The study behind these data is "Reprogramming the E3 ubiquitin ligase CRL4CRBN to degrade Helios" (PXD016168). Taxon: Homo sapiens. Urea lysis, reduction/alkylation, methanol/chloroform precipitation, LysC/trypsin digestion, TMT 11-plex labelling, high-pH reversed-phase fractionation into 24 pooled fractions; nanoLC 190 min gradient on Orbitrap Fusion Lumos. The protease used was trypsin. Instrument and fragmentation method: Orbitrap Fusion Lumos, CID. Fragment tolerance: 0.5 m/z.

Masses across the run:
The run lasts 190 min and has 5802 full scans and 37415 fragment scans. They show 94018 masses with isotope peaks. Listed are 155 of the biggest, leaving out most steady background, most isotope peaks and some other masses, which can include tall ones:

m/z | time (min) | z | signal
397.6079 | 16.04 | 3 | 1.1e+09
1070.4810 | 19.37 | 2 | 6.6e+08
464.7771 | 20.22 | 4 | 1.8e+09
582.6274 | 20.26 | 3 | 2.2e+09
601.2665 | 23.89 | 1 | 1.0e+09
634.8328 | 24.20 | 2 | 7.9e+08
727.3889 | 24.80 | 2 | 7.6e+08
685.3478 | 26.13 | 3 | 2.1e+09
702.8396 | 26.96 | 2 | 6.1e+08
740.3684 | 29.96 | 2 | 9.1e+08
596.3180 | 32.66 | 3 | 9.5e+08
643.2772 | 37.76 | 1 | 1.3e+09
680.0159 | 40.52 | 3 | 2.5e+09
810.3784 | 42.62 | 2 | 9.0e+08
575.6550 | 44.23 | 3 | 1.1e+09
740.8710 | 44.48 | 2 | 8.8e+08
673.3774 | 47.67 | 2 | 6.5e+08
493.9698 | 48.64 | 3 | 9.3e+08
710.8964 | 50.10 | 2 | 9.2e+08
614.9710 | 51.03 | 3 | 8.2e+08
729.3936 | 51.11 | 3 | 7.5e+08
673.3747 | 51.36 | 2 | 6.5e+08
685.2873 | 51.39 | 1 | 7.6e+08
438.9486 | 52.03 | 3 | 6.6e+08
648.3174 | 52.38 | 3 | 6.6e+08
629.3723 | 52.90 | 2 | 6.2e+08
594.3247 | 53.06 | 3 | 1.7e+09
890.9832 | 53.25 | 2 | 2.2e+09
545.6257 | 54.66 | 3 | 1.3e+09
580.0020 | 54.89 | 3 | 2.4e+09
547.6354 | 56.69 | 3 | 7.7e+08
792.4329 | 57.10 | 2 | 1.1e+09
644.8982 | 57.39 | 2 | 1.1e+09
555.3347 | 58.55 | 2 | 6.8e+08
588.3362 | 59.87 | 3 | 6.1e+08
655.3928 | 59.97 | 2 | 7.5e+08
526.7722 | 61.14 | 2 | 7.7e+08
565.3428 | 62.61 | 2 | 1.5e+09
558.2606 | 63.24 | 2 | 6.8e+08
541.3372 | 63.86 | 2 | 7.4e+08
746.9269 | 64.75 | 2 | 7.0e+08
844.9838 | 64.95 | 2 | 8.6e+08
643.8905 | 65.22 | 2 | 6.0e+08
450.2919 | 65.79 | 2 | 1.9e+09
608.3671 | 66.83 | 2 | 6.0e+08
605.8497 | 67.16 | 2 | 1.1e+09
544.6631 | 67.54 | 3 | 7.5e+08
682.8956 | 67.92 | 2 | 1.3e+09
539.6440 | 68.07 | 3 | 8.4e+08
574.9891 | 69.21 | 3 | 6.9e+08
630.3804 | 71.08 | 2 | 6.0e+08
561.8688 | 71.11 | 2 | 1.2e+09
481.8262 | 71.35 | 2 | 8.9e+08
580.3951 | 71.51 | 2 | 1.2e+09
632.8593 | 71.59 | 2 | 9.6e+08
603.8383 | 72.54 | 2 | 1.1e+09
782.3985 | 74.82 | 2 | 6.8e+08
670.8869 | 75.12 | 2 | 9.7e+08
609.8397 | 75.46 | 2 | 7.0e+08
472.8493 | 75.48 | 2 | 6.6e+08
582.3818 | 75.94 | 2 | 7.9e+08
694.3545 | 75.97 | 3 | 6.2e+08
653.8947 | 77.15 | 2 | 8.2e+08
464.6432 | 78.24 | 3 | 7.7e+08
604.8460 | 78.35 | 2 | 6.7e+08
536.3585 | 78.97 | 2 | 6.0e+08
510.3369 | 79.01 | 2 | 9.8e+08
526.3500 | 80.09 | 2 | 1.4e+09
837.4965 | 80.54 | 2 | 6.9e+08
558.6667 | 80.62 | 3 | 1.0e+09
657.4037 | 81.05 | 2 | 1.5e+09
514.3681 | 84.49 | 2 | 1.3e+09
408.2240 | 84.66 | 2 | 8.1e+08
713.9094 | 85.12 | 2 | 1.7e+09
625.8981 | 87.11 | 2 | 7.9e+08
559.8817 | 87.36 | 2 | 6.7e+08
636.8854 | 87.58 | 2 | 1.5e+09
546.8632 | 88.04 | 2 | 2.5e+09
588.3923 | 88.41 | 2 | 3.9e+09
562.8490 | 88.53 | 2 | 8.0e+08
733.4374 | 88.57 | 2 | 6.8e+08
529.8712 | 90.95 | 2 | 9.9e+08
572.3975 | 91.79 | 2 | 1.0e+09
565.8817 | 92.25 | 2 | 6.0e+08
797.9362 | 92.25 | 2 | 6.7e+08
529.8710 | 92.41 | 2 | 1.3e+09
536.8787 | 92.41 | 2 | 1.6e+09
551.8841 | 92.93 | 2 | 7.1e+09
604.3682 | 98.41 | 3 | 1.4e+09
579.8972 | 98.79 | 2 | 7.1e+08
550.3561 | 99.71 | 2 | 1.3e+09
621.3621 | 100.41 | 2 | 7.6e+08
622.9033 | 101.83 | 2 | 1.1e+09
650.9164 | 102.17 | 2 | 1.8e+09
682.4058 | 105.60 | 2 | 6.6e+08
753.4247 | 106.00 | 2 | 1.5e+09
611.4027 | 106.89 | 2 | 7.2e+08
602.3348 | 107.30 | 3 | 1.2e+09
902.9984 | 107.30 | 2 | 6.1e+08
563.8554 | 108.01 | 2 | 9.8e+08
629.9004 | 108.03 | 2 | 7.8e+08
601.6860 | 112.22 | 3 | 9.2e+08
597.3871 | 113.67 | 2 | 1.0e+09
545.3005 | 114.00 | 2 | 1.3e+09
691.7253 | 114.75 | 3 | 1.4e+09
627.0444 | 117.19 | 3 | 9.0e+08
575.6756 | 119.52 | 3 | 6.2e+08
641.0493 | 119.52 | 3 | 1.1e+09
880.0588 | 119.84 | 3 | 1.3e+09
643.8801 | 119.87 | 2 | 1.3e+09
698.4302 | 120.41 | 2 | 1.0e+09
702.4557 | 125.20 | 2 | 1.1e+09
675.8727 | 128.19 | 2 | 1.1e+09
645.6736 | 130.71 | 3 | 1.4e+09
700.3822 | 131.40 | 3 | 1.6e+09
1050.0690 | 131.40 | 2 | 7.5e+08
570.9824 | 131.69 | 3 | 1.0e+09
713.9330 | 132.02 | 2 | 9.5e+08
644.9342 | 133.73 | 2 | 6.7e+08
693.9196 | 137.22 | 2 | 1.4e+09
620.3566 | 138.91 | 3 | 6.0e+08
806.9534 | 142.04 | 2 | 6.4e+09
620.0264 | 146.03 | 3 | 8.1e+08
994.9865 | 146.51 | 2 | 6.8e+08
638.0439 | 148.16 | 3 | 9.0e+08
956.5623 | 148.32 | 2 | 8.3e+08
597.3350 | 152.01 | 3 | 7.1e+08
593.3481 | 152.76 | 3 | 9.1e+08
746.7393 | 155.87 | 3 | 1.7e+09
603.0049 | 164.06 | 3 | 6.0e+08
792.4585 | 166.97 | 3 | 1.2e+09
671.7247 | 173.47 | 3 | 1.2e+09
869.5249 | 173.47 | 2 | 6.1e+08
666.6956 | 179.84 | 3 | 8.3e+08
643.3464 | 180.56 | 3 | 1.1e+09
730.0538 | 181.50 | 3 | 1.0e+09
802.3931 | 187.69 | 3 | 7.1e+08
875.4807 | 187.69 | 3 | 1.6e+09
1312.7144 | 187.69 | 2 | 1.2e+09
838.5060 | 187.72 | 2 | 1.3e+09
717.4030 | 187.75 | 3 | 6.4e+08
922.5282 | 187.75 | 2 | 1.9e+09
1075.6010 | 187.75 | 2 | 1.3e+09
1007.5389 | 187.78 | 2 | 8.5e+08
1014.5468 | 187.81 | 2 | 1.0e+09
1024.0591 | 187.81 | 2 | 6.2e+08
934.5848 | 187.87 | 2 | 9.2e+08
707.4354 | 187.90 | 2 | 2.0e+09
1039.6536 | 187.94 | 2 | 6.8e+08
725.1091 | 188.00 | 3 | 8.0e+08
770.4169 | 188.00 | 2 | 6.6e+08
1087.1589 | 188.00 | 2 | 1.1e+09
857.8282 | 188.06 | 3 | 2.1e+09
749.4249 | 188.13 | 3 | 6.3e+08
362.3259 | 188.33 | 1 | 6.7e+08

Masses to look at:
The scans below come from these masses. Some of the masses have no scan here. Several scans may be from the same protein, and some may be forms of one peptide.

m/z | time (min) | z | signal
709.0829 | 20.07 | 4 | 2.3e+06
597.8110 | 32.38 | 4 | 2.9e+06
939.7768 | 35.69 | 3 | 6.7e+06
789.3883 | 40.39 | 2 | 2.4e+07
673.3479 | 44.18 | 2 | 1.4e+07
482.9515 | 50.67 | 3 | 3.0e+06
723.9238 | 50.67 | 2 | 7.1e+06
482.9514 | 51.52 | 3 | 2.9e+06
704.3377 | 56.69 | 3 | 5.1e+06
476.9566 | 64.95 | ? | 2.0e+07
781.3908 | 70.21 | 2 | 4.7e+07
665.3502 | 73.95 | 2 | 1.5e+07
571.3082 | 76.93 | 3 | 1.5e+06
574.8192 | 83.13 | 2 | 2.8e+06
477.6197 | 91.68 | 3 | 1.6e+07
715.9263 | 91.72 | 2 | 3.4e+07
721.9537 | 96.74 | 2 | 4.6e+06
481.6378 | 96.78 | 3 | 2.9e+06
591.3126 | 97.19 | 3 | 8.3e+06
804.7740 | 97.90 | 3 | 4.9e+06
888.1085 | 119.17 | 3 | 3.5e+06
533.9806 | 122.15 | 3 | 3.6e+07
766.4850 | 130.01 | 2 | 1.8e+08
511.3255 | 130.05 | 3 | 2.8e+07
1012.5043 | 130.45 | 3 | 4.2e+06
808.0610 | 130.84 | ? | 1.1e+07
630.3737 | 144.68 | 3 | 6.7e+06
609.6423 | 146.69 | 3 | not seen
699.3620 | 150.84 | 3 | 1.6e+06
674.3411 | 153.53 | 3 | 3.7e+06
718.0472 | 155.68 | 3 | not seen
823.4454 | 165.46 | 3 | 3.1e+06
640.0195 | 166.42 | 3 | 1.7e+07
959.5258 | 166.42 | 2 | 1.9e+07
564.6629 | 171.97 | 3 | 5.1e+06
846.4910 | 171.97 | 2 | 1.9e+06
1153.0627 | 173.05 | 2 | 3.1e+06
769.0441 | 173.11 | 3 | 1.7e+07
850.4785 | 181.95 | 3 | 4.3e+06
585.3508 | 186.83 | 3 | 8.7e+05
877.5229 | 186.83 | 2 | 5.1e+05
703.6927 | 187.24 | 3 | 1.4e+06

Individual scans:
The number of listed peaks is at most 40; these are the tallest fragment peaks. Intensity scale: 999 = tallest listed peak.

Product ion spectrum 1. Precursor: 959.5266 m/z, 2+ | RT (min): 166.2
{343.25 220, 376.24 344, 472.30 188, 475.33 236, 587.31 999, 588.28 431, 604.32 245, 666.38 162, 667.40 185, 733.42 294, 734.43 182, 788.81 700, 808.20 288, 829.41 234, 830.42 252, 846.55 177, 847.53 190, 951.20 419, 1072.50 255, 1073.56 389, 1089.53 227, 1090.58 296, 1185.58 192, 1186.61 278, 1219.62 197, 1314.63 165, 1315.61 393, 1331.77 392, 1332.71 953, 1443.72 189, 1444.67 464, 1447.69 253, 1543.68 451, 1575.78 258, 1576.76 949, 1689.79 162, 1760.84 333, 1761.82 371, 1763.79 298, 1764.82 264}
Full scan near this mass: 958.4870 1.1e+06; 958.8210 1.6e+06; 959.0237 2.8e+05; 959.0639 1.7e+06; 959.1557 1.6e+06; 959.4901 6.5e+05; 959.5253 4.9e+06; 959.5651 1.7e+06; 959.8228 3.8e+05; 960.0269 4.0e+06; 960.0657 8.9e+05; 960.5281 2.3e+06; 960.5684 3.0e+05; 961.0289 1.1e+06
Leading candidate: [TMT6plex]-IEDLENEIEEVK[TMT6plex]
Reliability: 99%
Fragment annotation:
mz,ion
343.25,b1
376.24,y1
472.30,b2
475.33,y2
587.31,b3
588.28,b3 iso1
604.32,y3
666.38,y9++
733.42,y4
734.43,y4 iso1
788.81,y11++
829.41,b5
846.55,y5
1072.50,b7
1089.53,y7
1185.58,b8
1314.63,b9
1331.77,y9
1443.72,b10
1575.78,y11

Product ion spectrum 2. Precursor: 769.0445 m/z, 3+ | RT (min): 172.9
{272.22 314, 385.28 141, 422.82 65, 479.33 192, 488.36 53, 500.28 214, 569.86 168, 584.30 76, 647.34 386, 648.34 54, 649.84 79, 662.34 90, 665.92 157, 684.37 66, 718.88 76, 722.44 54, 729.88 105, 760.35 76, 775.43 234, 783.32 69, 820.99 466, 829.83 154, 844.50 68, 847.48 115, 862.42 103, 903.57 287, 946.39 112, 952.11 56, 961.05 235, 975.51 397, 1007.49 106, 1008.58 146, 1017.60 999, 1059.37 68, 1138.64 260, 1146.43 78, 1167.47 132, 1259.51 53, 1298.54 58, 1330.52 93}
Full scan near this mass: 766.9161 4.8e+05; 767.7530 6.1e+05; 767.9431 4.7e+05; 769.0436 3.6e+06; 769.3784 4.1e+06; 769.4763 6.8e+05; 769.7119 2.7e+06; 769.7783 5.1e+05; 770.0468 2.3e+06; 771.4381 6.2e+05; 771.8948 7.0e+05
Leading candidate: [TMT6plex]-SSSGNISLYC[Carbamidomethyl]C[Carbamidomethyl]SIFDLPR
Reliability: 99%
Fragment annotation:
mz,ion
272.22,y2
385.28,y3
488.36,b8++
500.28,y4
569.86,b9++
584.30,y9++
647.34,y5
648.34,y5 iso1
649.84,b10++
662.34,b5
665.92,y10++
722.44,y11++
729.88,b11++
760.35,y6
775.43,b6
820.99,b13-H2O++
829.83,b13++
844.50,b7-H2O
847.48,y7
862.42,b7
903.57,b14++
961.05,b15++
975.51,b8
1007.49,y8
1008.58,b16-H2O++
1017.60,b16++
1138.64,b9
1167.47,y9
1298.54,b10
1330.52,y10

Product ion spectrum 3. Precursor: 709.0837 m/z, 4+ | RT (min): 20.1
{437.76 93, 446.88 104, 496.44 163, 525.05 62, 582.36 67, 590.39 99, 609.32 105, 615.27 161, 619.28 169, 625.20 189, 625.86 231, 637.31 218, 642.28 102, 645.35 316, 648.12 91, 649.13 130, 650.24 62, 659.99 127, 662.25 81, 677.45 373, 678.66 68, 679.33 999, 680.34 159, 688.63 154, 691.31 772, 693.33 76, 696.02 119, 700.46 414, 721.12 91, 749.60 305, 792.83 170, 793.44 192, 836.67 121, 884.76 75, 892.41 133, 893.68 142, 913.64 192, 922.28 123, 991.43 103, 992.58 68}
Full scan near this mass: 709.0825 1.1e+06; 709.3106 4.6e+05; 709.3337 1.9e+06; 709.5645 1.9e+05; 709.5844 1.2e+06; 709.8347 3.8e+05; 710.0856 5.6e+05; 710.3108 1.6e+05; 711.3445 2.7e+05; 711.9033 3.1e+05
Leading candidate: [TMT6plex]-EVM[Oxidation]ESAVGNSSGSGQNEES[Phospho]PRK[TMT6plex]
Reliability: 40%
Other candidates: [TMT6plex]-EVM[Oxidation]ESAVGNSSGS[Phospho]GQNEESPRK[TMT6plex] (prob. 20%); [TMT6plex]-EVM[Oxidation]ESAVGNSS[Phospho]GSGQNEESPRK[TMT6plex] (prob. 10%)
The fragments leave the site open.
Fragment annotation (best match):
mz,ion
648.12,y16+++
659.99,b11-H2O++
677.45,y9++
700.46,y11-H3PO4++
721.12,y10++
749.60,y11++
792.83,y12++ or y20+++
836.67,y13++
892.41,b6
893.68,y14++
922.28,y15++ or y16-H3PO4++
991.43,b7
992.58,b7 iso1

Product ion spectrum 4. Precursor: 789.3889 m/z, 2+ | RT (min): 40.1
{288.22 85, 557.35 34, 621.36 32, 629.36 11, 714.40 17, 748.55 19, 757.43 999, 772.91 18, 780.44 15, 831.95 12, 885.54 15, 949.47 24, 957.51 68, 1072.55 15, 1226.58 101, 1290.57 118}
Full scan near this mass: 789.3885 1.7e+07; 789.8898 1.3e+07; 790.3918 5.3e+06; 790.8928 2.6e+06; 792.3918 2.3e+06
Leading candidate: [TMT6plex]-M[Oxidation]EDLTNPEDIR
Reliability: 90%
Fragment annotation:
mz,ion
288.22,y2
621.36,b3
629.36,y5
949.47,b6
957.51,y8
1072.55,y9
1290.57,b9

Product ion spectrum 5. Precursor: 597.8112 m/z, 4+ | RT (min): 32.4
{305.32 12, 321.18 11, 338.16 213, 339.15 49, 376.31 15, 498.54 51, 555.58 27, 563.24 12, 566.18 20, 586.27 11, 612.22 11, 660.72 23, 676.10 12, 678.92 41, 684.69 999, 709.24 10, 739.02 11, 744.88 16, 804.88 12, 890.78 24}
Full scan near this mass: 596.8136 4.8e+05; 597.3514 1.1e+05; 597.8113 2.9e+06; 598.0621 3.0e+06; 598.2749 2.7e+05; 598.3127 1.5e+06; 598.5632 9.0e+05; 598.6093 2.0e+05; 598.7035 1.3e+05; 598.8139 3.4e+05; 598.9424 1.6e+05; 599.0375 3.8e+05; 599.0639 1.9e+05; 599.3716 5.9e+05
Leading candidate: [TMT6plex]-RIPLGNDNIQQEGDRDYR
Reliability: 99%
Fragment annotation:
mz,ion
338.16,y2
498.54,b7++
555.58,b8++
684.69,b16+++
890.78,b14++

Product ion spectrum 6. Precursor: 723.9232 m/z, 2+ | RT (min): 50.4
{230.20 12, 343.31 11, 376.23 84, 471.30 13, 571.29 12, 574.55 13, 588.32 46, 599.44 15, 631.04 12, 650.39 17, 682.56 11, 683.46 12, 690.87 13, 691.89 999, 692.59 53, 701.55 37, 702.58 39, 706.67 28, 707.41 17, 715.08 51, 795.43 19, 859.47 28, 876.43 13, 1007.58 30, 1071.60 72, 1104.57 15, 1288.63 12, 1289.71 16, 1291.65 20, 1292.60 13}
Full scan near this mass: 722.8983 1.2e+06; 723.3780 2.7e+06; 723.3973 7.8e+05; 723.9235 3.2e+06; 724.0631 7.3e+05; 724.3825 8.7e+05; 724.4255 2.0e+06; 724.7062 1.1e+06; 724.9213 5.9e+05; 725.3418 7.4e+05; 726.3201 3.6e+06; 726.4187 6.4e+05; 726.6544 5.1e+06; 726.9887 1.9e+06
Leading candidate: [TMT6plex]-IQQM[Oxidation]LPDK[TMT6plex]
Reliability: 99%
Fragment annotation:
mz,ion
376.23,y1
471.30,b2
588.32,y3
683.46,y4-H2O
701.55,y4
715.08,precursor-H2O++
859.47,b5
1071.60,b7

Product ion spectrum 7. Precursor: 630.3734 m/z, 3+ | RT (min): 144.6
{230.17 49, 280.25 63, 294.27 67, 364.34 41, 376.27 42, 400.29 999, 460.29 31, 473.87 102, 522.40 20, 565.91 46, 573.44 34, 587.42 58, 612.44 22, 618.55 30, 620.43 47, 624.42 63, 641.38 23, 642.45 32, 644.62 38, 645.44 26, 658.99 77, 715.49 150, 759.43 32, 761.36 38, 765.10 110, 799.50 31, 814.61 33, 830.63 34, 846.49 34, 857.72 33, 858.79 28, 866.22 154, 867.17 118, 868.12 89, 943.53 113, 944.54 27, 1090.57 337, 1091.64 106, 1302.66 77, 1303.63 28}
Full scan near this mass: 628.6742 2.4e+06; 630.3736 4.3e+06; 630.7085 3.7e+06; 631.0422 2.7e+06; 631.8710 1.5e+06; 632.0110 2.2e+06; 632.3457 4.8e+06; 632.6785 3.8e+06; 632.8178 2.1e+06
Leading candidate: [TMT6plex]-K[TMT6plex]PDFPSWLVVSR
Reliability: 99%
Fragment annotation:
mz,ion
294.27,b1++
400.29,b3++
460.29,y4
473.87,b4++
565.91,b6++
573.44,y5
587.42,b1
624.42,precursor-H2O+++
658.99,b7++
715.49,b8++
759.43,y6
765.10,b9++
799.50,b3
814.61,b10++
846.49,y7
943.53,y8
944.54,y8 iso1
1090.57,y9
1091.64,y9 iso1
1302.66,y11
1303.63,y11 iso1

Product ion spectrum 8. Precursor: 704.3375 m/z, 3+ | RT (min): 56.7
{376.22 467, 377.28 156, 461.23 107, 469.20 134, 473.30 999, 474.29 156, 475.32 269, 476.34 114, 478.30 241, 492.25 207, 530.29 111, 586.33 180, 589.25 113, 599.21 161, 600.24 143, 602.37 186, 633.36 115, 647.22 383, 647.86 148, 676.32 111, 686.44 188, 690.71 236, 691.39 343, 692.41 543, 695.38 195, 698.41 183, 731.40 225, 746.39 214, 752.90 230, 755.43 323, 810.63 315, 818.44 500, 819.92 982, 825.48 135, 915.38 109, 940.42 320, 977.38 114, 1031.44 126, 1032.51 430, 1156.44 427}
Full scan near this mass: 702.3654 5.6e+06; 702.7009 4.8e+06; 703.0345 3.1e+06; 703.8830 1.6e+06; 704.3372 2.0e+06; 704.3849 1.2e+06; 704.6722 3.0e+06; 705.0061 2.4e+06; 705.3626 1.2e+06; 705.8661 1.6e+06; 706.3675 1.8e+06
Leading candidate: [TMT6plex]-FDFGEDSEHSEEPK[TMT6plex]
Reliability: 99%
Fragment annotation:
mz,ion
376.22,y1
473.30,y2
478.30,y6++
492.25,b2
586.33,y8++
602.37,y3
647.22,b9++
690.71,b10++
698.41,precursor-H2O+++
731.40,y4
746.39,b11-H2O++
755.43,b11++
810.63,y12++
818.44,y5
819.92,b12++
825.48,b5
940.42,b6
1156.44,b8

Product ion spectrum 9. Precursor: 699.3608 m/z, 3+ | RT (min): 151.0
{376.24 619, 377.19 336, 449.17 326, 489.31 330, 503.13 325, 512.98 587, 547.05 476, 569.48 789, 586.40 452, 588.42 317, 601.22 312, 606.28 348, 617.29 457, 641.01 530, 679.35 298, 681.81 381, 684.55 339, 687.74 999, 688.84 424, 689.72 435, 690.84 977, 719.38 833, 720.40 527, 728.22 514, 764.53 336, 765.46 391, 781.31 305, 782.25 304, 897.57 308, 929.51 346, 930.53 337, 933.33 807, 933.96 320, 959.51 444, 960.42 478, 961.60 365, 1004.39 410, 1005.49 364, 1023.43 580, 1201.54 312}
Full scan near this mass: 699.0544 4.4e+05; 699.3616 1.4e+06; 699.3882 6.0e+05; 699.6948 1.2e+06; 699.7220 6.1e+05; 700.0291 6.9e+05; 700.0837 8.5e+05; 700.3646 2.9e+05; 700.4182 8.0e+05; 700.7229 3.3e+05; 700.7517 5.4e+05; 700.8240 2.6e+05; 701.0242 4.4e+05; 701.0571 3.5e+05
Leading candidate: [TMT6plex]-FQTIPLYYIEDHN[Deamidated]GR
Reliability: 90%
Fragment annotation:
mz,ion
503.13,y8++
547.05,b7++
606.28,b3
641.01,y10++
689.72,y11++
719.38,b4
728.22,y6
929.51,b6
1004.39,y8

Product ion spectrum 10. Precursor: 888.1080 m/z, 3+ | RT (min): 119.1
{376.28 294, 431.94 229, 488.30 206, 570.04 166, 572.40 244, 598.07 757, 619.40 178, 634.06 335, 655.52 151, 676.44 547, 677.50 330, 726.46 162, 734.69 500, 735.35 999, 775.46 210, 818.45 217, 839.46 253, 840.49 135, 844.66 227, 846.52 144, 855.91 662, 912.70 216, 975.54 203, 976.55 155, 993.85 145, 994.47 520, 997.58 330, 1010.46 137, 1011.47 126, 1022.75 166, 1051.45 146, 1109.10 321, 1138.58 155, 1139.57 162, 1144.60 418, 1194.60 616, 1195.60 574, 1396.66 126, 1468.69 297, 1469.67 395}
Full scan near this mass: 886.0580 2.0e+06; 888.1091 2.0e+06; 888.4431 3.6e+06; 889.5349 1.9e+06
Leading candidate: [TMT6plex]-HYGFQLYQSDPSGNYGGWK[TMT6plex]
Reliability: 99%
Fragment annotation:
mz,ion
376.28,y1
431.94,b5++
488.30,b6++
570.04,b7++
598.07,y9++
619.40,y3
634.06,b8++
655.52,y10++
676.44,y4
735.35,b10++
839.46,y5
840.49,y5 iso1
844.66,y13++
846.52,b13-H2O++
855.91,b13++
912.70,b14++
975.54,b6
976.55,b6 iso1
993.85,b15++
1010.46,y7
1022.75,b16++
1051.45,b17++
1138.58,b7
1139.57,y18-H2O++
1194.60,y9
1195.60,y9 iso1
1396.66,y11
1468.69,b10

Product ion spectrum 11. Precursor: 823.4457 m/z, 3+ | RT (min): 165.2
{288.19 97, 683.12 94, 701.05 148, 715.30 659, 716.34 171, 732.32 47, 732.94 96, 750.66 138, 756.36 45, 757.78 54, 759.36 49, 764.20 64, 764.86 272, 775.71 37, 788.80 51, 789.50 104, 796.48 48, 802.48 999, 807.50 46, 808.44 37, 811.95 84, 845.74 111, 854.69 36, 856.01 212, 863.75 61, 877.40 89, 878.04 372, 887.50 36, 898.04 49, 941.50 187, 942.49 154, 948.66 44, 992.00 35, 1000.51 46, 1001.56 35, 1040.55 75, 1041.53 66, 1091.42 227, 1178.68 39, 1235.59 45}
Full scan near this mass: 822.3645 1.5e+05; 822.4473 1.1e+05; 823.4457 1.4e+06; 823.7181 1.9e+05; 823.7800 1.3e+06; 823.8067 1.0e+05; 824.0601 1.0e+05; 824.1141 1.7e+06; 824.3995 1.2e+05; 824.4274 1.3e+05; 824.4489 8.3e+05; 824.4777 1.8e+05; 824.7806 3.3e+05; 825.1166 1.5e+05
Leading candidate: [TMT6plex]-ELGGLGMLSM[Oxidation]GHVLIPQSDLR
Reliability: 85%
Other candidates: [TMT6plex]-ELGGLGM[Oxidation]LSMGHVLIPQSDLR (prob. 5%)
The fragments leave the site open.
Fragment annotation (best match):
mz,ion
288.19,y2
715.30,y6
716.34,y6 iso1
756.36,b6
764.86,b13++
811.95,b14-H2O++
877.40,b15++
887.50,b7
941.50,y8
1000.51,b8
1001.56,b8 iso1
1040.55,y9
1091.42,b19++

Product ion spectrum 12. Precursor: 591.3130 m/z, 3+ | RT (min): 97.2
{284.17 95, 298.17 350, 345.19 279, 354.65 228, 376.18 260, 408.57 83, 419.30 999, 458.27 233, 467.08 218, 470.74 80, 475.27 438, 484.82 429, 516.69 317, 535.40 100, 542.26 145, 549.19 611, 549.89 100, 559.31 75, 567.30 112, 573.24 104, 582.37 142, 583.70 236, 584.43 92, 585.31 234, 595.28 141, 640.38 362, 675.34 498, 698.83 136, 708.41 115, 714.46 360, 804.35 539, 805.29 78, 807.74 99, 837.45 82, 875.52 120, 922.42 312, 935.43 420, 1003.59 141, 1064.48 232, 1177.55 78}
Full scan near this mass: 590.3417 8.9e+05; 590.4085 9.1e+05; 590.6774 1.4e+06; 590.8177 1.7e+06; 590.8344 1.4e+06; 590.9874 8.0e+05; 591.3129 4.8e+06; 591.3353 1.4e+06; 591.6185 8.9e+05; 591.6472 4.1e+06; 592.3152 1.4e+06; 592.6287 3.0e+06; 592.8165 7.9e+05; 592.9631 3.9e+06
Leading candidate: [TMT6plex]-DIHLEMESLVNSR
Reliability: 99%
Fragment annotation:
mz,ion
298.17,b3++
345.19,b1
354.65,b4++
376.18,y3
419.30,b5++
458.27,b2
470.74,y12-H2O+++
475.27,y4
484.82,b6++
549.19,b7++
567.30,a3
583.70,b8-H2O++
585.31,precursor-H2O+++
595.28,b3
640.38,b9-H2O++
675.34,y6
698.83,b10++
708.41,b4
714.46,y12++
804.35,y7
805.29,y7 iso1
837.45,b5
935.43,y8
1064.48,y9
1177.55,y10

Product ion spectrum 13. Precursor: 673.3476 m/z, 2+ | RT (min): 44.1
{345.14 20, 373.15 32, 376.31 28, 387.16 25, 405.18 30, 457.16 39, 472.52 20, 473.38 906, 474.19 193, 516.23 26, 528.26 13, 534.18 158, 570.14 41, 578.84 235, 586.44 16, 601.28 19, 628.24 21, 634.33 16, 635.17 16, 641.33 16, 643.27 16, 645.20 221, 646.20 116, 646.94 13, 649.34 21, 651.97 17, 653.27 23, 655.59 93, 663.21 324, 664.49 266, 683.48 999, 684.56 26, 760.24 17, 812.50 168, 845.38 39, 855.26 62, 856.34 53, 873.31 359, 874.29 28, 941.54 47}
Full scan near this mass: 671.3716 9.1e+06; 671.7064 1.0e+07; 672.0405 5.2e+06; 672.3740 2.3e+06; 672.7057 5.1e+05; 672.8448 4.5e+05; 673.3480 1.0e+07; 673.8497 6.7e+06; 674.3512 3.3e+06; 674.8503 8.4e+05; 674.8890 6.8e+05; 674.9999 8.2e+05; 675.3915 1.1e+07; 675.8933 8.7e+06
Leading candidate: [Acetyl]-M[Oxidation]TNEEPLPK[TMT6plex]
Reliability: 99%
Fragment annotation:
mz,ion
376.31,y1
387.16,b3-H2O
405.18,b3
473.38,y2
474.19,y2 iso1
516.23,b4-H2O
534.18,b4
578.84,y8++
586.44,y3
645.20,b5-H2O
663.21,b5
664.49,precursor-H2O++
683.48,y4
684.56,y4 iso1
760.24,b6
812.50,y5
845.38,a7
855.26,b7-H2O
873.31,b7
874.29,b7 iso1
941.54,y6

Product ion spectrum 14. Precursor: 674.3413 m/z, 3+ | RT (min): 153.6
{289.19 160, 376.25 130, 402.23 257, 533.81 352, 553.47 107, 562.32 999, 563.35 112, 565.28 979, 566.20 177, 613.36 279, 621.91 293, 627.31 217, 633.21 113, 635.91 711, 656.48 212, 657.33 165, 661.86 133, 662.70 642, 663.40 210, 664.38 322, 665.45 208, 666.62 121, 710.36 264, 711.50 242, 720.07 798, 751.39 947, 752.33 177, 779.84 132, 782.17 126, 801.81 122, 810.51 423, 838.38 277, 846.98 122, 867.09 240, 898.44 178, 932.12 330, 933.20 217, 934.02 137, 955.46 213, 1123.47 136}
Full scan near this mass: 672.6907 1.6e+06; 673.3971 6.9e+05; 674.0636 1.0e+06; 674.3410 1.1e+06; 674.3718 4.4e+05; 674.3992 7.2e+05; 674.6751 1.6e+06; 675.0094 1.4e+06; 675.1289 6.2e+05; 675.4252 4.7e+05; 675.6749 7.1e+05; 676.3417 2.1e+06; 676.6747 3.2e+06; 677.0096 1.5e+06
Leading candidate: [TMT6plex]-EFGFQNNGFSVYINR
Reliability: 99%
Fragment annotation:
mz,ion
289.19,y2
376.25,y6++
402.23,y3
533.81,b7++
553.47,b8-H2O++
562.32,b8++
565.28,y4
566.20,y4 iso1
635.91,b9++
656.48,y11++
664.38,y5
710.36,b4
720.07,b11-H2O++
751.39,y6
752.33,y6 iso1
810.51,b12++
838.38,b5
867.09,b13++
898.44,y7
955.46,y8
1123.47,b8

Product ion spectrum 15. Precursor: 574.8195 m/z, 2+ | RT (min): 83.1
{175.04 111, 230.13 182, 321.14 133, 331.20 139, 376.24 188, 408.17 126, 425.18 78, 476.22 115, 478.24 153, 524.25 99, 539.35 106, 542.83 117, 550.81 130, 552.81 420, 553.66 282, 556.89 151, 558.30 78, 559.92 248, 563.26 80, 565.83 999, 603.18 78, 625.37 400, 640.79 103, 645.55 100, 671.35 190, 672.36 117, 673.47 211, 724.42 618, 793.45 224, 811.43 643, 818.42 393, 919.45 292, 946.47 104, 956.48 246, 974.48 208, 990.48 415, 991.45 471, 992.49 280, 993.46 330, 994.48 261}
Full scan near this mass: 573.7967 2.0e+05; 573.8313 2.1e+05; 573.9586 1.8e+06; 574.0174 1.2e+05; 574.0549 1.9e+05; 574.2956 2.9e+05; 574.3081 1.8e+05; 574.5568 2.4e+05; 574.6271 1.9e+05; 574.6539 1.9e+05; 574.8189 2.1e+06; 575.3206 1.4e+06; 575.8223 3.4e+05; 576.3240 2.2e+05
Leading candidate: [TMT6plex]-TFFVSYR
Reliability: 99%
Fragment annotation:
mz,ion
175.04,y1
321.14,y2-NH3
331.20,b1
408.17,y3-NH3
425.18,y3
478.24,b2
524.25,y4
565.83,precursor-H2O++
625.37,b3
671.35,y5
724.42,b4
793.45,b5-H2O
811.43,b5
818.42,y6
946.47,a6
956.48,b6-H2O
974.48,b6

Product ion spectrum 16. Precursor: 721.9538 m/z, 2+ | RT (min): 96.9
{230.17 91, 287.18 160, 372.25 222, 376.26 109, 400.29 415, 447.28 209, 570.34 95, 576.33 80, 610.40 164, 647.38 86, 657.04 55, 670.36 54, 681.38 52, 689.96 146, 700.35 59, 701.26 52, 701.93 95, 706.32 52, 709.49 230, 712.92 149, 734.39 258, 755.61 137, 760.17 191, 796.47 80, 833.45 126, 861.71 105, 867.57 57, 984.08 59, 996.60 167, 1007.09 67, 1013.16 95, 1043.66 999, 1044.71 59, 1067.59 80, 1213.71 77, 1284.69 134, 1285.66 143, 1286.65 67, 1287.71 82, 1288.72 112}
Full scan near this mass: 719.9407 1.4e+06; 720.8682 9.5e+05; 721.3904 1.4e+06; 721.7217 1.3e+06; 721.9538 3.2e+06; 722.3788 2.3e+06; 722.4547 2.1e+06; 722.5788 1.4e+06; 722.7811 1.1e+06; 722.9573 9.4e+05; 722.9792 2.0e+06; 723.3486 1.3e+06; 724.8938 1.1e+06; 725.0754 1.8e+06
Leading candidate: [TMT6plex]-GLPLVSAEAK[TMT6plex]
Reliability: 99%
Fragment annotation:
mz,ion
287.18,b1
372.25,a2
376.26,y1
400.29,b2
447.28,y2
576.33,y3
610.40,b4
647.38,y4
681.38,a5
709.49,b5
712.92,precursor-H2O++
734.39,y5
796.47,b6
833.45,y6
867.57,b7
996.60,b8
1043.66,y8
1044.71,y8 iso1
1067.59,b9

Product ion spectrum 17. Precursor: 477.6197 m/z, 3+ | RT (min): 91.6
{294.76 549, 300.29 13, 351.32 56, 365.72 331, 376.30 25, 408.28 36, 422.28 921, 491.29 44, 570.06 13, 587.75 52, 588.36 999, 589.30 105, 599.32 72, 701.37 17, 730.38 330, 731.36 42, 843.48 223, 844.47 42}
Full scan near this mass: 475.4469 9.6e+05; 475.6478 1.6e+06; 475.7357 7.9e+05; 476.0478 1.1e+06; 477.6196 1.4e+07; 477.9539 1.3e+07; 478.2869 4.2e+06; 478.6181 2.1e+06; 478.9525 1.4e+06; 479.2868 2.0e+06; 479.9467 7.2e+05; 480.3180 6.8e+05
Against scan 6, the neutral mass is about 15.99 Da lighter. The peaks in common include scan 6's y1, y3 and y4. Moved by the same mass: scan 6's b5 to 843.48.
Leading candidate: [TMT6plex]-IQQMLPDK[TMT6plex]
Reliability: 99%
Fragment annotation:
mz,ion
294.76,y3++
351.32,y4++
365.72,b4++
376.30,y1
422.28,b5++
491.29,y2
588.36,y3
589.30,y3 iso1
599.32,b3
701.37,y4
730.38,b4
731.36,b4 iso1
843.48,b5
844.47,b5 iso1

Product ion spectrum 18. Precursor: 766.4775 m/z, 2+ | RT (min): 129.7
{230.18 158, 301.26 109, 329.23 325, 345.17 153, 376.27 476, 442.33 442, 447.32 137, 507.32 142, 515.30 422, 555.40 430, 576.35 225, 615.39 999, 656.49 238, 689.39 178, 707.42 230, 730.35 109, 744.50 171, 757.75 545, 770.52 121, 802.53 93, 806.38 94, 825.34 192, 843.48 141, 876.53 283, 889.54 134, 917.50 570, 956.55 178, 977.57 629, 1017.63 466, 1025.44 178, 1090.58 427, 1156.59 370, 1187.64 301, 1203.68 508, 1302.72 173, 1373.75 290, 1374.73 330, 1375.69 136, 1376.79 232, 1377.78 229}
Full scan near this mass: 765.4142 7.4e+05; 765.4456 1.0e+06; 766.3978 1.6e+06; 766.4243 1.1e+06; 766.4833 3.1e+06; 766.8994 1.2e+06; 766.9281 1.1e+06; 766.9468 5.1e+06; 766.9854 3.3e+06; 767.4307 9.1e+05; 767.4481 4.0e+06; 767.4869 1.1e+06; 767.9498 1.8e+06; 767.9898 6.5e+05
Leading candidate: [TMT6plex]-GLDSQLISLK[TMT6plex]
Reliability: 90%
Fragment annotation:
mz,ion
376.27,y1
515.30,b3
576.35,y3
689.39,y4
730.35,b5
757.75,precursor-H2O++
802.53,y5
825.34,b6-H2O
843.48,b6
956.55,b7
1017.63,y7
1156.59,b9

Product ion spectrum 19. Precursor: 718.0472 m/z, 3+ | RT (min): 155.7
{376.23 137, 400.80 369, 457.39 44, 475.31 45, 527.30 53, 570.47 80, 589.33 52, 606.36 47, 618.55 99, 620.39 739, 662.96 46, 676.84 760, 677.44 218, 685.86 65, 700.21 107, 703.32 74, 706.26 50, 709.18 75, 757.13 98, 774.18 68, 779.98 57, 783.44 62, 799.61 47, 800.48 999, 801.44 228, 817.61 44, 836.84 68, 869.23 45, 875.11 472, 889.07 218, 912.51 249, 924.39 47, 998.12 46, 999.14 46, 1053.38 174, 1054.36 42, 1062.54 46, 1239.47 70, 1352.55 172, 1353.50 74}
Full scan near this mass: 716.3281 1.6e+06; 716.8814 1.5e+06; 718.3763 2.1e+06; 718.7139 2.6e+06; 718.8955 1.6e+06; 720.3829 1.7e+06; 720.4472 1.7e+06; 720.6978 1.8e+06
Leading candidate: [TMT6plex]-NSSC[Carbamidomethyl]FVEWIPNNVK[TMT6plex]
Reliability: 99%
Fragment annotation:
mz,ion
376.23,y1
400.80,y5++
475.31,y2
527.30,b7++
589.33,y3
620.39,b8++
676.84,b9++
703.32,y4
783.44,y5-NH3
800.48,y5
801.44,y5 iso1
889.07,b13++
924.39,b6
1053.38,b7
1054.36,b7 iso1
1239.47,b8
1352.55,b9
1353.50,b9 iso1

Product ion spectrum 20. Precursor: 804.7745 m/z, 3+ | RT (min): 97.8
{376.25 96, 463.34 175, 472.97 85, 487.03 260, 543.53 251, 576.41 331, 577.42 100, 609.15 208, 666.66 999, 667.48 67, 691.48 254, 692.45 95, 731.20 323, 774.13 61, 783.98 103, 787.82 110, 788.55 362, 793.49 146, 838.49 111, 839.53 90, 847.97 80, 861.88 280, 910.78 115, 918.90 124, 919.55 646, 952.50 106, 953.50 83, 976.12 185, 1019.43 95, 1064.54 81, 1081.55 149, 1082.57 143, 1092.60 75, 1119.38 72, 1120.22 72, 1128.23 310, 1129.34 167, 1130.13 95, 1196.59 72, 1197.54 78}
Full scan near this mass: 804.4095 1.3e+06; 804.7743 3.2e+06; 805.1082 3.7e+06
Leading candidate: [TMT6plex]-K[TMT6plex]QQELMDENFDLSK[TMT6plex]
Reliability: 99%
Fragment annotation:
mz,ion
376.25,y1
463.34,y2
487.03,b4++
543.53,b5++
576.41,y3
577.42,y3 iso1
609.15,b6++
666.66,b7++
691.48,y4
692.45,y4 iso1
731.20,b8++
787.82,b9++
838.49,y5
861.88,b10++
918.90,b11++
952.50,y6
1019.43,b13++
1064.54,y7-NH3
1081.55,y7
1196.59,y8

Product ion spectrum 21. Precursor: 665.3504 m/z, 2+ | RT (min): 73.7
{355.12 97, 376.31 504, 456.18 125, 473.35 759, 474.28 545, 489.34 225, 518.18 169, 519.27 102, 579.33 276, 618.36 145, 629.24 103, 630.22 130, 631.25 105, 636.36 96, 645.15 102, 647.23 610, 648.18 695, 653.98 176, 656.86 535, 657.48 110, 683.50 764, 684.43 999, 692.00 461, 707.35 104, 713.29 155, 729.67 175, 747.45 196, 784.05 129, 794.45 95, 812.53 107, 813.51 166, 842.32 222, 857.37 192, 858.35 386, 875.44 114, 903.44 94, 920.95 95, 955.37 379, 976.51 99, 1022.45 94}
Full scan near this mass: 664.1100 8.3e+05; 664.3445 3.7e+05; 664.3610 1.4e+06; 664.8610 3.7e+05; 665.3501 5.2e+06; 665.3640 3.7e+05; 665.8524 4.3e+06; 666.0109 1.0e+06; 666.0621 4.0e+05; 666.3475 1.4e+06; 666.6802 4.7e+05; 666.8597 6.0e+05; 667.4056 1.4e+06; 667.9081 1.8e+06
Relative to scan 13, the neutral mass is about 15.99 Da lighter. The peaks in common include that scan's y1, y2, y4 and y5. Moved by the same mass: that scan's b4 to 518.18, b5 to 647.23, b7 to 857.37.
Leading candidate: [Acetyl]-MTNEEPLPK[TMT6plex]
Reliability: 98%
Fragment annotation:
mz,ion
376.31,y1
473.35,y2
518.18,b4
629.24,b5-H2O
630.22,b5-NH3
647.23,b5
683.50,y4
812.53,y5
857.37,b7

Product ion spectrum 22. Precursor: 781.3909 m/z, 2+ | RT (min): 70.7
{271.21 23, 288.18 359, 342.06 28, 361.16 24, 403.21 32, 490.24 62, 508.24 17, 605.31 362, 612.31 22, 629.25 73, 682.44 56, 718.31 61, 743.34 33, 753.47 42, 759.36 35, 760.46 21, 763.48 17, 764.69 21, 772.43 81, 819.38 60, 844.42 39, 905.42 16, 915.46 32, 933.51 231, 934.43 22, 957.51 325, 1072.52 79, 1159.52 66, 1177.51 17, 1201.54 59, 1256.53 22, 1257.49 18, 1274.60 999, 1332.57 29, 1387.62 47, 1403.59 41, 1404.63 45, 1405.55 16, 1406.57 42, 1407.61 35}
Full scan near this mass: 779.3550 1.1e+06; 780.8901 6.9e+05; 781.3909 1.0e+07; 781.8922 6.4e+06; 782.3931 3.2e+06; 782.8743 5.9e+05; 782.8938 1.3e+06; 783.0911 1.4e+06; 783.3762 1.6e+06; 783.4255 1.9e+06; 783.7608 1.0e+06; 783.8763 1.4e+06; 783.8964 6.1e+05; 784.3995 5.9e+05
Relative to scan 4, the neutral mass is about 16.00 Da lighter. Recurring here: scan 4's y2, y5, y8 and y9. Shifted by that mass: that scan's b3 to 605.31, b6 to 933.51, b9 to 1274.60.
Leading candidate: [TMT6plex]-MEDLTNPEDIR
Reliability: 99%
Fragment annotation:
mz,ion
271.21,y2-NH3
288.18,y2
361.16,b1
403.21,y3
490.24,b2
605.31,b3
612.31,y5-NH3
629.25,y5
718.31,b4
743.34,y6
772.43,precursor-H2O++
819.38,b5
844.42,y7
905.42,a6
915.46,b6-H2O
933.51,b6
934.43,b6 iso1
957.51,y8
1072.52,y9
1159.52,b8
1201.54,y10
1256.53,b9-H2O
1274.60,b9
1387.62,b10

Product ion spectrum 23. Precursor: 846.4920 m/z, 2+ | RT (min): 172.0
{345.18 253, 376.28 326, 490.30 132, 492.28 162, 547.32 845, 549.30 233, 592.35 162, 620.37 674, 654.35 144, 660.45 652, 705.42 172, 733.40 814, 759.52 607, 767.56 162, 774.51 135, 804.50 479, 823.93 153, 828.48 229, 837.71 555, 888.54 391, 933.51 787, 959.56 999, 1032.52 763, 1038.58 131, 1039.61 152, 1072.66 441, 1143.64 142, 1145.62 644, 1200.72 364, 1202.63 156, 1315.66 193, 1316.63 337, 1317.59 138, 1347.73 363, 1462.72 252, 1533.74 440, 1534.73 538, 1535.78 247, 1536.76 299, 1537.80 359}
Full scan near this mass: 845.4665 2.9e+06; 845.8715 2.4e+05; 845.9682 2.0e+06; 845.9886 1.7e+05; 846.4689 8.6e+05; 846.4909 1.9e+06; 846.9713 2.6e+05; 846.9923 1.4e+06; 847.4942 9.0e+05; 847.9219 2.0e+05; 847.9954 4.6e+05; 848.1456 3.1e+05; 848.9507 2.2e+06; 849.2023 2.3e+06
Leading candidate: [TMT6plex]-DFGAIAEVIGNK[TMT6plex]
Reliability: 99%
Fragment annotation:
mz,ion
345.18,b1
376.28,y1
490.30,y2
492.28,b2
547.32,y3
549.30,b3
592.35,a4
620.37,b4
660.45,y4
705.42,a5
733.40,b5
759.52,y5
804.50,b6
837.71,precursor-H2O++
888.54,y6
933.51,b7
959.56,y7
1032.52,b8
1072.66,y8
1143.64,y9
1145.62,b9
1200.72,y10
1202.63,b10
1316.63,b11
1317.59,b11 iso1
1347.73,y11

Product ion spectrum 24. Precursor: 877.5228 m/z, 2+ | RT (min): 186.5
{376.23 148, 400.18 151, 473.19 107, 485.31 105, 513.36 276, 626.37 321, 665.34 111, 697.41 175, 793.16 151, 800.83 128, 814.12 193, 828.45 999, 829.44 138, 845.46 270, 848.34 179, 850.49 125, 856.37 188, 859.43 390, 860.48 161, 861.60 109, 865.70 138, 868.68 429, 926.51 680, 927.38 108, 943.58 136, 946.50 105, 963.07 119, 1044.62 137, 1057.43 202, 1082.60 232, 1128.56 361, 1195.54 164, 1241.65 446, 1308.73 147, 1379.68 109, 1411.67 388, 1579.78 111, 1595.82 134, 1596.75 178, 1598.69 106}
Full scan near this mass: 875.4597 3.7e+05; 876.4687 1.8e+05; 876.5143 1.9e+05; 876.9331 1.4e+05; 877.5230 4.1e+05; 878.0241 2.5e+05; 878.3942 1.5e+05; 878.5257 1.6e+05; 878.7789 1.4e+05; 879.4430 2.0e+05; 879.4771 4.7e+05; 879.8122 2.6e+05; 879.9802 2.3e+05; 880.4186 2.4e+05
Leading candidate: [TMT6plex]-LGILANDGVLLAAER
Reliability: 99%
Fragment annotation:
mz,ion
400.18,b2
485.31,a3
513.36,b3
626.37,b4
697.41,b5
828.45,y8
829.44,y8 iso1
868.68,precursor-H2O++
926.51,b7
927.38,b7 iso1
943.58,y9
1057.43,y10
1082.60,b9
1128.56,y11
1195.54,b10
1241.65,y12
1308.73,b11
1379.68,b12
1411.67,y14
1579.78,b14

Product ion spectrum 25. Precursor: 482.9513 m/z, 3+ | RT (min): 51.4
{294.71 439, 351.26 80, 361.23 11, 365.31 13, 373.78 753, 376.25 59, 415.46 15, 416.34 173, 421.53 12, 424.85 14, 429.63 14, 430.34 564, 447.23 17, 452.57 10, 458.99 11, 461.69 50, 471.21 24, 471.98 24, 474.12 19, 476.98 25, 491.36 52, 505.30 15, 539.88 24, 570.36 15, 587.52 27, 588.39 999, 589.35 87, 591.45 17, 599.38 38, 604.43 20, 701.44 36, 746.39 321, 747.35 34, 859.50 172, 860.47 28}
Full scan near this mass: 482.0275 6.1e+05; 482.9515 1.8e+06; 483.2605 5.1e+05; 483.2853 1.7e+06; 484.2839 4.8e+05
The same neutral mass as scan 6, in a different charge state. Shared peaks include that scan's b2, b5, y1, y3 and y4.
Leading candidate: [TMT6plex]-IQQM[Oxidation]LPDK[TMT6plex]
Reliability: 99%
Fragment annotation:
mz,ion
294.71,y3++
351.26,y4++
373.78,b4++
376.25,y1
430.34,b5++
471.21,b2
476.98,precursor-H2O+++
491.36,y2
588.39,y3
589.35,y3 iso1
599.38,b3
701.44,y4
746.39,b4
747.35,b4 iso1
859.50,b5
860.47,b5 iso1

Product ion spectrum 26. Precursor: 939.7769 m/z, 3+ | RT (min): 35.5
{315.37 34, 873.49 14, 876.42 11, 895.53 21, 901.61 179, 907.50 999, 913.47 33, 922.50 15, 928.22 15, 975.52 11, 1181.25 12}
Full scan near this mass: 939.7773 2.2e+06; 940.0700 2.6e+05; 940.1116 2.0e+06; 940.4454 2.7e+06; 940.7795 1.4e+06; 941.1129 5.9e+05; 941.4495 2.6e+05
Leading candidate: [TMT6plex]-EVMESAVGNSSGSGQNEES[Phospho]PRK[TMT6plex]
Reliability: 40%
Other candidates: [TMT6plex]-EVMESAVGNS[Phospho]SGSGQNEESPRK[TMT6plex] (prob. 5%); [TMT6plex]-EVMESAVGNSSGS[Phospho]GQNEESPRK[TMT6plex] (prob. 5%); [TMT6plex]-EVMESAVGNSS[Phospho]GSGQNEESPRK[TMT6plex] (prob. 5%)
The fragments leave the site open.
Fragment annotation (best match):
mz,ion
315.37,y3++
876.42,b6
907.50,precursor-H3PO4+++
975.52,b7

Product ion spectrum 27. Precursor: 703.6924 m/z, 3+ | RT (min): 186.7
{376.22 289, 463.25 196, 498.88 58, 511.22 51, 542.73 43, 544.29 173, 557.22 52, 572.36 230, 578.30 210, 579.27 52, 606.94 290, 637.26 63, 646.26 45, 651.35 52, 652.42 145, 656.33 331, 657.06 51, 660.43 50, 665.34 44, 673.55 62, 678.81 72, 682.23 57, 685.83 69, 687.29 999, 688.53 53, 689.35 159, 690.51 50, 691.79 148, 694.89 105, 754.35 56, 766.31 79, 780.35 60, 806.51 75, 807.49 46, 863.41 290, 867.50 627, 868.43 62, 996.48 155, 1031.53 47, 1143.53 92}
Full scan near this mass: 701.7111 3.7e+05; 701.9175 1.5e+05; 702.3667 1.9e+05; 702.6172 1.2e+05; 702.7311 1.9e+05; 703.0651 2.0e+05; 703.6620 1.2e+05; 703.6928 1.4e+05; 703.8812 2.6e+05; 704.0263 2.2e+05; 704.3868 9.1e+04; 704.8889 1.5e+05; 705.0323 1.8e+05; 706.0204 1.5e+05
Leading candidate: [TMT6plex]-DYVFIEFC[Carbamidomethyl]VEDSK[TMT6plex]
Reliability: 99%
Fragment annotation:
mz,ion
376.22,y1
463.25,y2
498.88,b6++
557.22,y7++
572.36,b7++
578.30,y3
652.42,b8++
678.81,y9++
689.35,y4-H2O
690.51,y4-H2O iso1
754.35,b4
766.31,b10++
806.51,y5
807.49,y5 iso1
867.50,b12++ or b5
996.48,b6
1143.53,b7

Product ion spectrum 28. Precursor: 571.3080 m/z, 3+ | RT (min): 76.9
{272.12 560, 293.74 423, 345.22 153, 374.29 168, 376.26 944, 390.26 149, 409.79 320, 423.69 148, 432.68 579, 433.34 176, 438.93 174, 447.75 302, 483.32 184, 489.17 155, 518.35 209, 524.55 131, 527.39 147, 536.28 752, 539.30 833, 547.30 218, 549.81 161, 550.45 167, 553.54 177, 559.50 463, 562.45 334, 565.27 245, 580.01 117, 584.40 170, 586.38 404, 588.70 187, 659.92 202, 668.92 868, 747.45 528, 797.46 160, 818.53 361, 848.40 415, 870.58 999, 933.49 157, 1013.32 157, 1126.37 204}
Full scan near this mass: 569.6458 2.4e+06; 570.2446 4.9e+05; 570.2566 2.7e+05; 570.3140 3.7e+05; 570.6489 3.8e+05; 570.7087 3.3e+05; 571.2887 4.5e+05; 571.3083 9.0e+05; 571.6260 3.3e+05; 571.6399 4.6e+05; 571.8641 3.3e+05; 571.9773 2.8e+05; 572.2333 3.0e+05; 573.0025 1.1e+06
Leading candidate: [TMT6plex]-ALLGYADN[Deamidated]QC[Carbamidomethyl]K[TMT6plex]
Reliability: 65%
Other candidates: [TMT6plex]-ALLGYADNQ[Deamidated]C[Carbamidomethyl]K[TMT6plex] (prob. 30%)
The fragments leave the site open.
Fragment annotation (best match):
mz,ion
374.29,b5++
376.26,y1
390.26,y4++
409.79,b6++
438.93,y5-H2O++
447.75,y5++
483.32,y6++
518.35,y2-H2O
527.39,b3
536.28,y2
580.01,b9-H2O++
584.40,b4
588.70,b9++
659.92,b10-H2O++
668.92,b10++
747.45,b5
818.53,b6
933.49,b7

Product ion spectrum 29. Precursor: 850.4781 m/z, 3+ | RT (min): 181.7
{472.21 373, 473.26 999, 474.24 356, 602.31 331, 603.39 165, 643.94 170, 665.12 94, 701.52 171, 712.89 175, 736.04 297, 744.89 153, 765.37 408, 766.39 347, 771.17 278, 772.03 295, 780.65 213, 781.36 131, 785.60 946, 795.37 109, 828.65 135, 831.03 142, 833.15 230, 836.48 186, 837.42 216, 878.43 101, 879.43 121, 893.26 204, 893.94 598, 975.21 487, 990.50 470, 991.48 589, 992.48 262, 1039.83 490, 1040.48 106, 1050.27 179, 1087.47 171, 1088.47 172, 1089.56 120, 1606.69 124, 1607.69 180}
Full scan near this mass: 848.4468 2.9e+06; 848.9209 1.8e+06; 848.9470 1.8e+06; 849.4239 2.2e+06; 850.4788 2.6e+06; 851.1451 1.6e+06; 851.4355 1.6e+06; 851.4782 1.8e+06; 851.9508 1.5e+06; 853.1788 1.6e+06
Leading candidate: [TMT6plex]-QNPPPNLPPGSLVMLYEPK[TMT6plex]
Reliability: 99%
Fragment annotation:
mz,ion
472.21,b2
473.26,y2
474.24,y2 iso1
602.31,y3
603.39,y3 iso1
665.12,b11++
712.89,b12-H2O++ or b12-NH3++
765.37,y4
771.17,b13++
780.65,y12++
836.48,b14++
837.42,y13++
878.43,y5
893.26,b15++
893.94,y14++
990.50,b7
991.48,y16++
1039.83,y17++
1087.47,b8 or b18++

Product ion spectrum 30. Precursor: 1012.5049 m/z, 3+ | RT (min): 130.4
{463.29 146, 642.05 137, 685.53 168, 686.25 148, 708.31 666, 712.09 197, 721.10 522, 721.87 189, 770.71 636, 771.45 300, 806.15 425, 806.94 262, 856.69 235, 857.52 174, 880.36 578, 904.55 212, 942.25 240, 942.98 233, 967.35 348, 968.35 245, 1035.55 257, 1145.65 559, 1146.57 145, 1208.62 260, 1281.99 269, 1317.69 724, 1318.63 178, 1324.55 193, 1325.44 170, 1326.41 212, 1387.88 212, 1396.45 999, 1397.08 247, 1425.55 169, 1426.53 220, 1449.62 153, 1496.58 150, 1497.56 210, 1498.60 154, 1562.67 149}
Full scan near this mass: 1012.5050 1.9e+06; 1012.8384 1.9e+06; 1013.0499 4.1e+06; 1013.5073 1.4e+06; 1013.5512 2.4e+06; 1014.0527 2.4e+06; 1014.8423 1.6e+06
Leading candidate: no peptide assigned

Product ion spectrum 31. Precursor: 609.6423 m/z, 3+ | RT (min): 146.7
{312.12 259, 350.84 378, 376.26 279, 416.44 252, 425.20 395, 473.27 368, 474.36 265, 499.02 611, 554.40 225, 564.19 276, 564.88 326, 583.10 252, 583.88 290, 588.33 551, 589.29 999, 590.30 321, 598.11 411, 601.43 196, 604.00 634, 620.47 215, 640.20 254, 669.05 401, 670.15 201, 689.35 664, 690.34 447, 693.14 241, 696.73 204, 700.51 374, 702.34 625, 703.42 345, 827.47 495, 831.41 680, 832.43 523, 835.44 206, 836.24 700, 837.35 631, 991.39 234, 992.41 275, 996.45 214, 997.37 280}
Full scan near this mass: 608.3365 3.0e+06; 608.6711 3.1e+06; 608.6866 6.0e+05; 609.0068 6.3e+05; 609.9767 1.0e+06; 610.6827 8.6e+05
Leading candidate: [TMT6plex]-MLDIEC[Carbamidomethyl]FTYLHR
Reliability: 99%
Fragment annotation:
mz,ion
312.12,y2
416.44,b5++
425.20,y3
499.02,y7++
554.40,y8-H2O++
588.33,y4
589.29,b3
590.30,b3 iso1
604.00,precursor-H2O+++
620.47,b8++
689.35,y5
702.34,b4
703.42,b4 iso1
831.41,b5
991.39,b6
996.45,y7

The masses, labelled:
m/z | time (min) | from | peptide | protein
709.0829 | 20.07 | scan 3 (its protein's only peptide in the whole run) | [TMT6plex]-EVM[Oxidation]ESAVGNSSGSGQNEES[Phospho]PRK[TMT6plex] (only a guess) | FBXO28, if the peptide is right (rests on one peptide)
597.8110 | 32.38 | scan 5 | [TMT6plex]-RIPLGNDNIQQEGDRDYR | SCAF8
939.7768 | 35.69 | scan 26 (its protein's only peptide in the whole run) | [TMT6plex]-EVMESAVGNSSGSGQNEES[Phospho]PRK[TMT6plex] (only a guess) | FBXO28, if the peptide is right (rests on one peptide)
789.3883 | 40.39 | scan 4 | [TMT6plex]-M[Oxidation]EDLTNPEDIR | BMS1
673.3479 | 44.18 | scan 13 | [Acetyl]-M[Oxidation]TNEEPLPK[TMT6plex] | WTAP
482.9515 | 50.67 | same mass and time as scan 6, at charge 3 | [TMT6plex]-IQQM[Oxidation]LPDK[TMT6plex] | RCOR2 (or a close relative)
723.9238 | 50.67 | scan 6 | [TMT6plex]-IQQM[Oxidation]LPDK[TMT6plex] | RCOR2 (or a close relative)
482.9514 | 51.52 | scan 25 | [TMT6plex]-IQQM[Oxidation]LPDK[TMT6plex] | RCOR2 (or a close relative)
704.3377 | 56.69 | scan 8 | [TMT6plex]-FDFGEDSEHSEEPK[TMT6plex] | SCAF8
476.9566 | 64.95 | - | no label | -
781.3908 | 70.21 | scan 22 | [TMT6plex]-MEDLTNPEDIR | BMS1
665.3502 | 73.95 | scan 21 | [Acetyl]-MTNEEPLPK[TMT6plex] | WTAP
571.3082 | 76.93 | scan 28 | [TMT6plex]-ALLGYADN[Deamidated]QC[Carbamidomethyl]K[TMT6plex] (site uncertain) | GLOD4
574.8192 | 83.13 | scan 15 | [TMT6plex]-TFFVSYR | RCOR2
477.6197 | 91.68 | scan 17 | [TMT6plex]-IQQMLPDK[TMT6plex] | RCOR2 (or a close relative)
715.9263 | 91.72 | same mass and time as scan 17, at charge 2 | [TMT6plex]-IQQMLPDK[TMT6plex] | RCOR2 (or a close relative)
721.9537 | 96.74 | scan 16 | [TMT6plex]-GLPLVSAEAK[TMT6plex] | MICAL3
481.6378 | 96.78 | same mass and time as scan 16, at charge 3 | [TMT6plex]-GLPLVSAEAK[TMT6plex] | MICAL3
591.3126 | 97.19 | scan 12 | [TMT6plex]-DIHLEMESLVNSR | MICAL3
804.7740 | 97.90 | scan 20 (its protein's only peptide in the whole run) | [TMT6plex]-K[TMT6plex]QQELMDENFDLSK[TMT6plex] | CALCOCO2 (rests on one peptide)
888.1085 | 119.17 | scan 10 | [TMT6plex]-HYGFQLYQSDPSGNYGGWK[TMT6plex] | PSMA4
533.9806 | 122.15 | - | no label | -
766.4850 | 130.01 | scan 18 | [TMT6plex]-GLDSQLISLK[TMT6plex] | RCOR2
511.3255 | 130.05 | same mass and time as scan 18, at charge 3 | [TMT6plex]-GLDSQLISLK[TMT6plex] | RCOR2
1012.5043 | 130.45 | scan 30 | no label | -
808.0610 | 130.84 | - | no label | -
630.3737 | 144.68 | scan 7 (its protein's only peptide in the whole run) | [TMT6plex]-K[TMT6plex]PDFPSWLVVSR | NEMP2 (rests on one peptide)
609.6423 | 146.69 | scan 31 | [TMT6plex]-MLDIEC[Carbamidomethyl]FTYLHR | RUVBL1
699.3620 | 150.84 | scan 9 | [TMT6plex]-FQTIPLYYIEDHN[Deamidated]GR | BMS1
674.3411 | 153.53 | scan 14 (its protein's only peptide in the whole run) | [TMT6plex]-EFGFQNNGFSVYINR | NPLOC4 (rests on one peptide)
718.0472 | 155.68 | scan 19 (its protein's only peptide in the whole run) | [TMT6plex]-NSSC[Carbamidomethyl]FVEWIPNNVK[TMT6plex] | TUBB1 (rests on one peptide)
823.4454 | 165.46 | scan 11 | [TMT6plex]-ELGGLGMLSM[Oxidation]GHVLIPQSDLR (site uncertain) | PRPF8
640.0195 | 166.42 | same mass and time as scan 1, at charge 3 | [TMT6plex]-IEDLENEIEEVK[TMT6plex] | CENPH
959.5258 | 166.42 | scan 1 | [TMT6plex]-IEDLENEIEEVK[TMT6plex] | CENPH
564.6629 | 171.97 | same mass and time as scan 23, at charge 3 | [TMT6plex]-DFGAIAEVIGNK[TMT6plex] | RCOR2
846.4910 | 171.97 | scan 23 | [TMT6plex]-DFGAIAEVIGNK[TMT6plex] | RCOR2
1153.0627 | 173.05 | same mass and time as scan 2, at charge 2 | [TMT6plex]-SSSGNISLYC[Carbamidomethyl]C[Carbamidomethyl]SIFDLPR | TPMT
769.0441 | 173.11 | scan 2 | [TMT6plex]-SSSGNISLYC[Carbamidomethyl]C[Carbamidomethyl]SIFDLPR | TPMT
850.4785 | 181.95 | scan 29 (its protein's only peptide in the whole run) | [TMT6plex]-QNPPPNLPPGSLVMLYEPK[TMT6plex] | SLFN5 (rests on one peptide)
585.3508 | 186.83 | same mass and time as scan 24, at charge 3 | [TMT6plex]-LGILANDGVLLAAER | PSMA4
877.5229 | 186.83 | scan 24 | [TMT6plex]-LGILANDGVLLAAER | PSMA4
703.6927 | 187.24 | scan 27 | [TMT6plex]-DYVFIEFC[Carbamidomethyl]VEDSK[TMT6plex] | PTGES3

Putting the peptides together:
- Scans 4, 9 and 22: 2 peptides of Ribosome biogenesis protein BMS1 homolog (BMS1, Q14692). These scans cover residues 261-271 and 951-965 of its 1282 residues.
- Scans 5 and 8: 2 peptides of SR-related and CTD-associated factor 8 (SCAF8, Q9UPN6). These scans cover residues 267-280 and 1000-1017 of its 1271 residues.
- Scans 6, 15, 17, 18, 23 and 25: 4 peptides of REST corepressor 2 (RCOR2, Q8IZ40). These scans cover residues 157-164, 286-295, 350-361 and 368-374 of its 523 residues. 1 of the peptides could also come from a close relative.
- Scans 10 and 24: 2 peptides of Proteasome subunit alpha type-4 (PSMA4, P25789). These scans cover residues 35-49 and 142-160 of its 261 residues.
- Scans 12 and 16: 2 peptides of [F-actin]-monooxygenase MICAL3 (MICAL3, Q7RTP6). These scans cover residues 495-507 and 1581-1590 of its 2002 residues.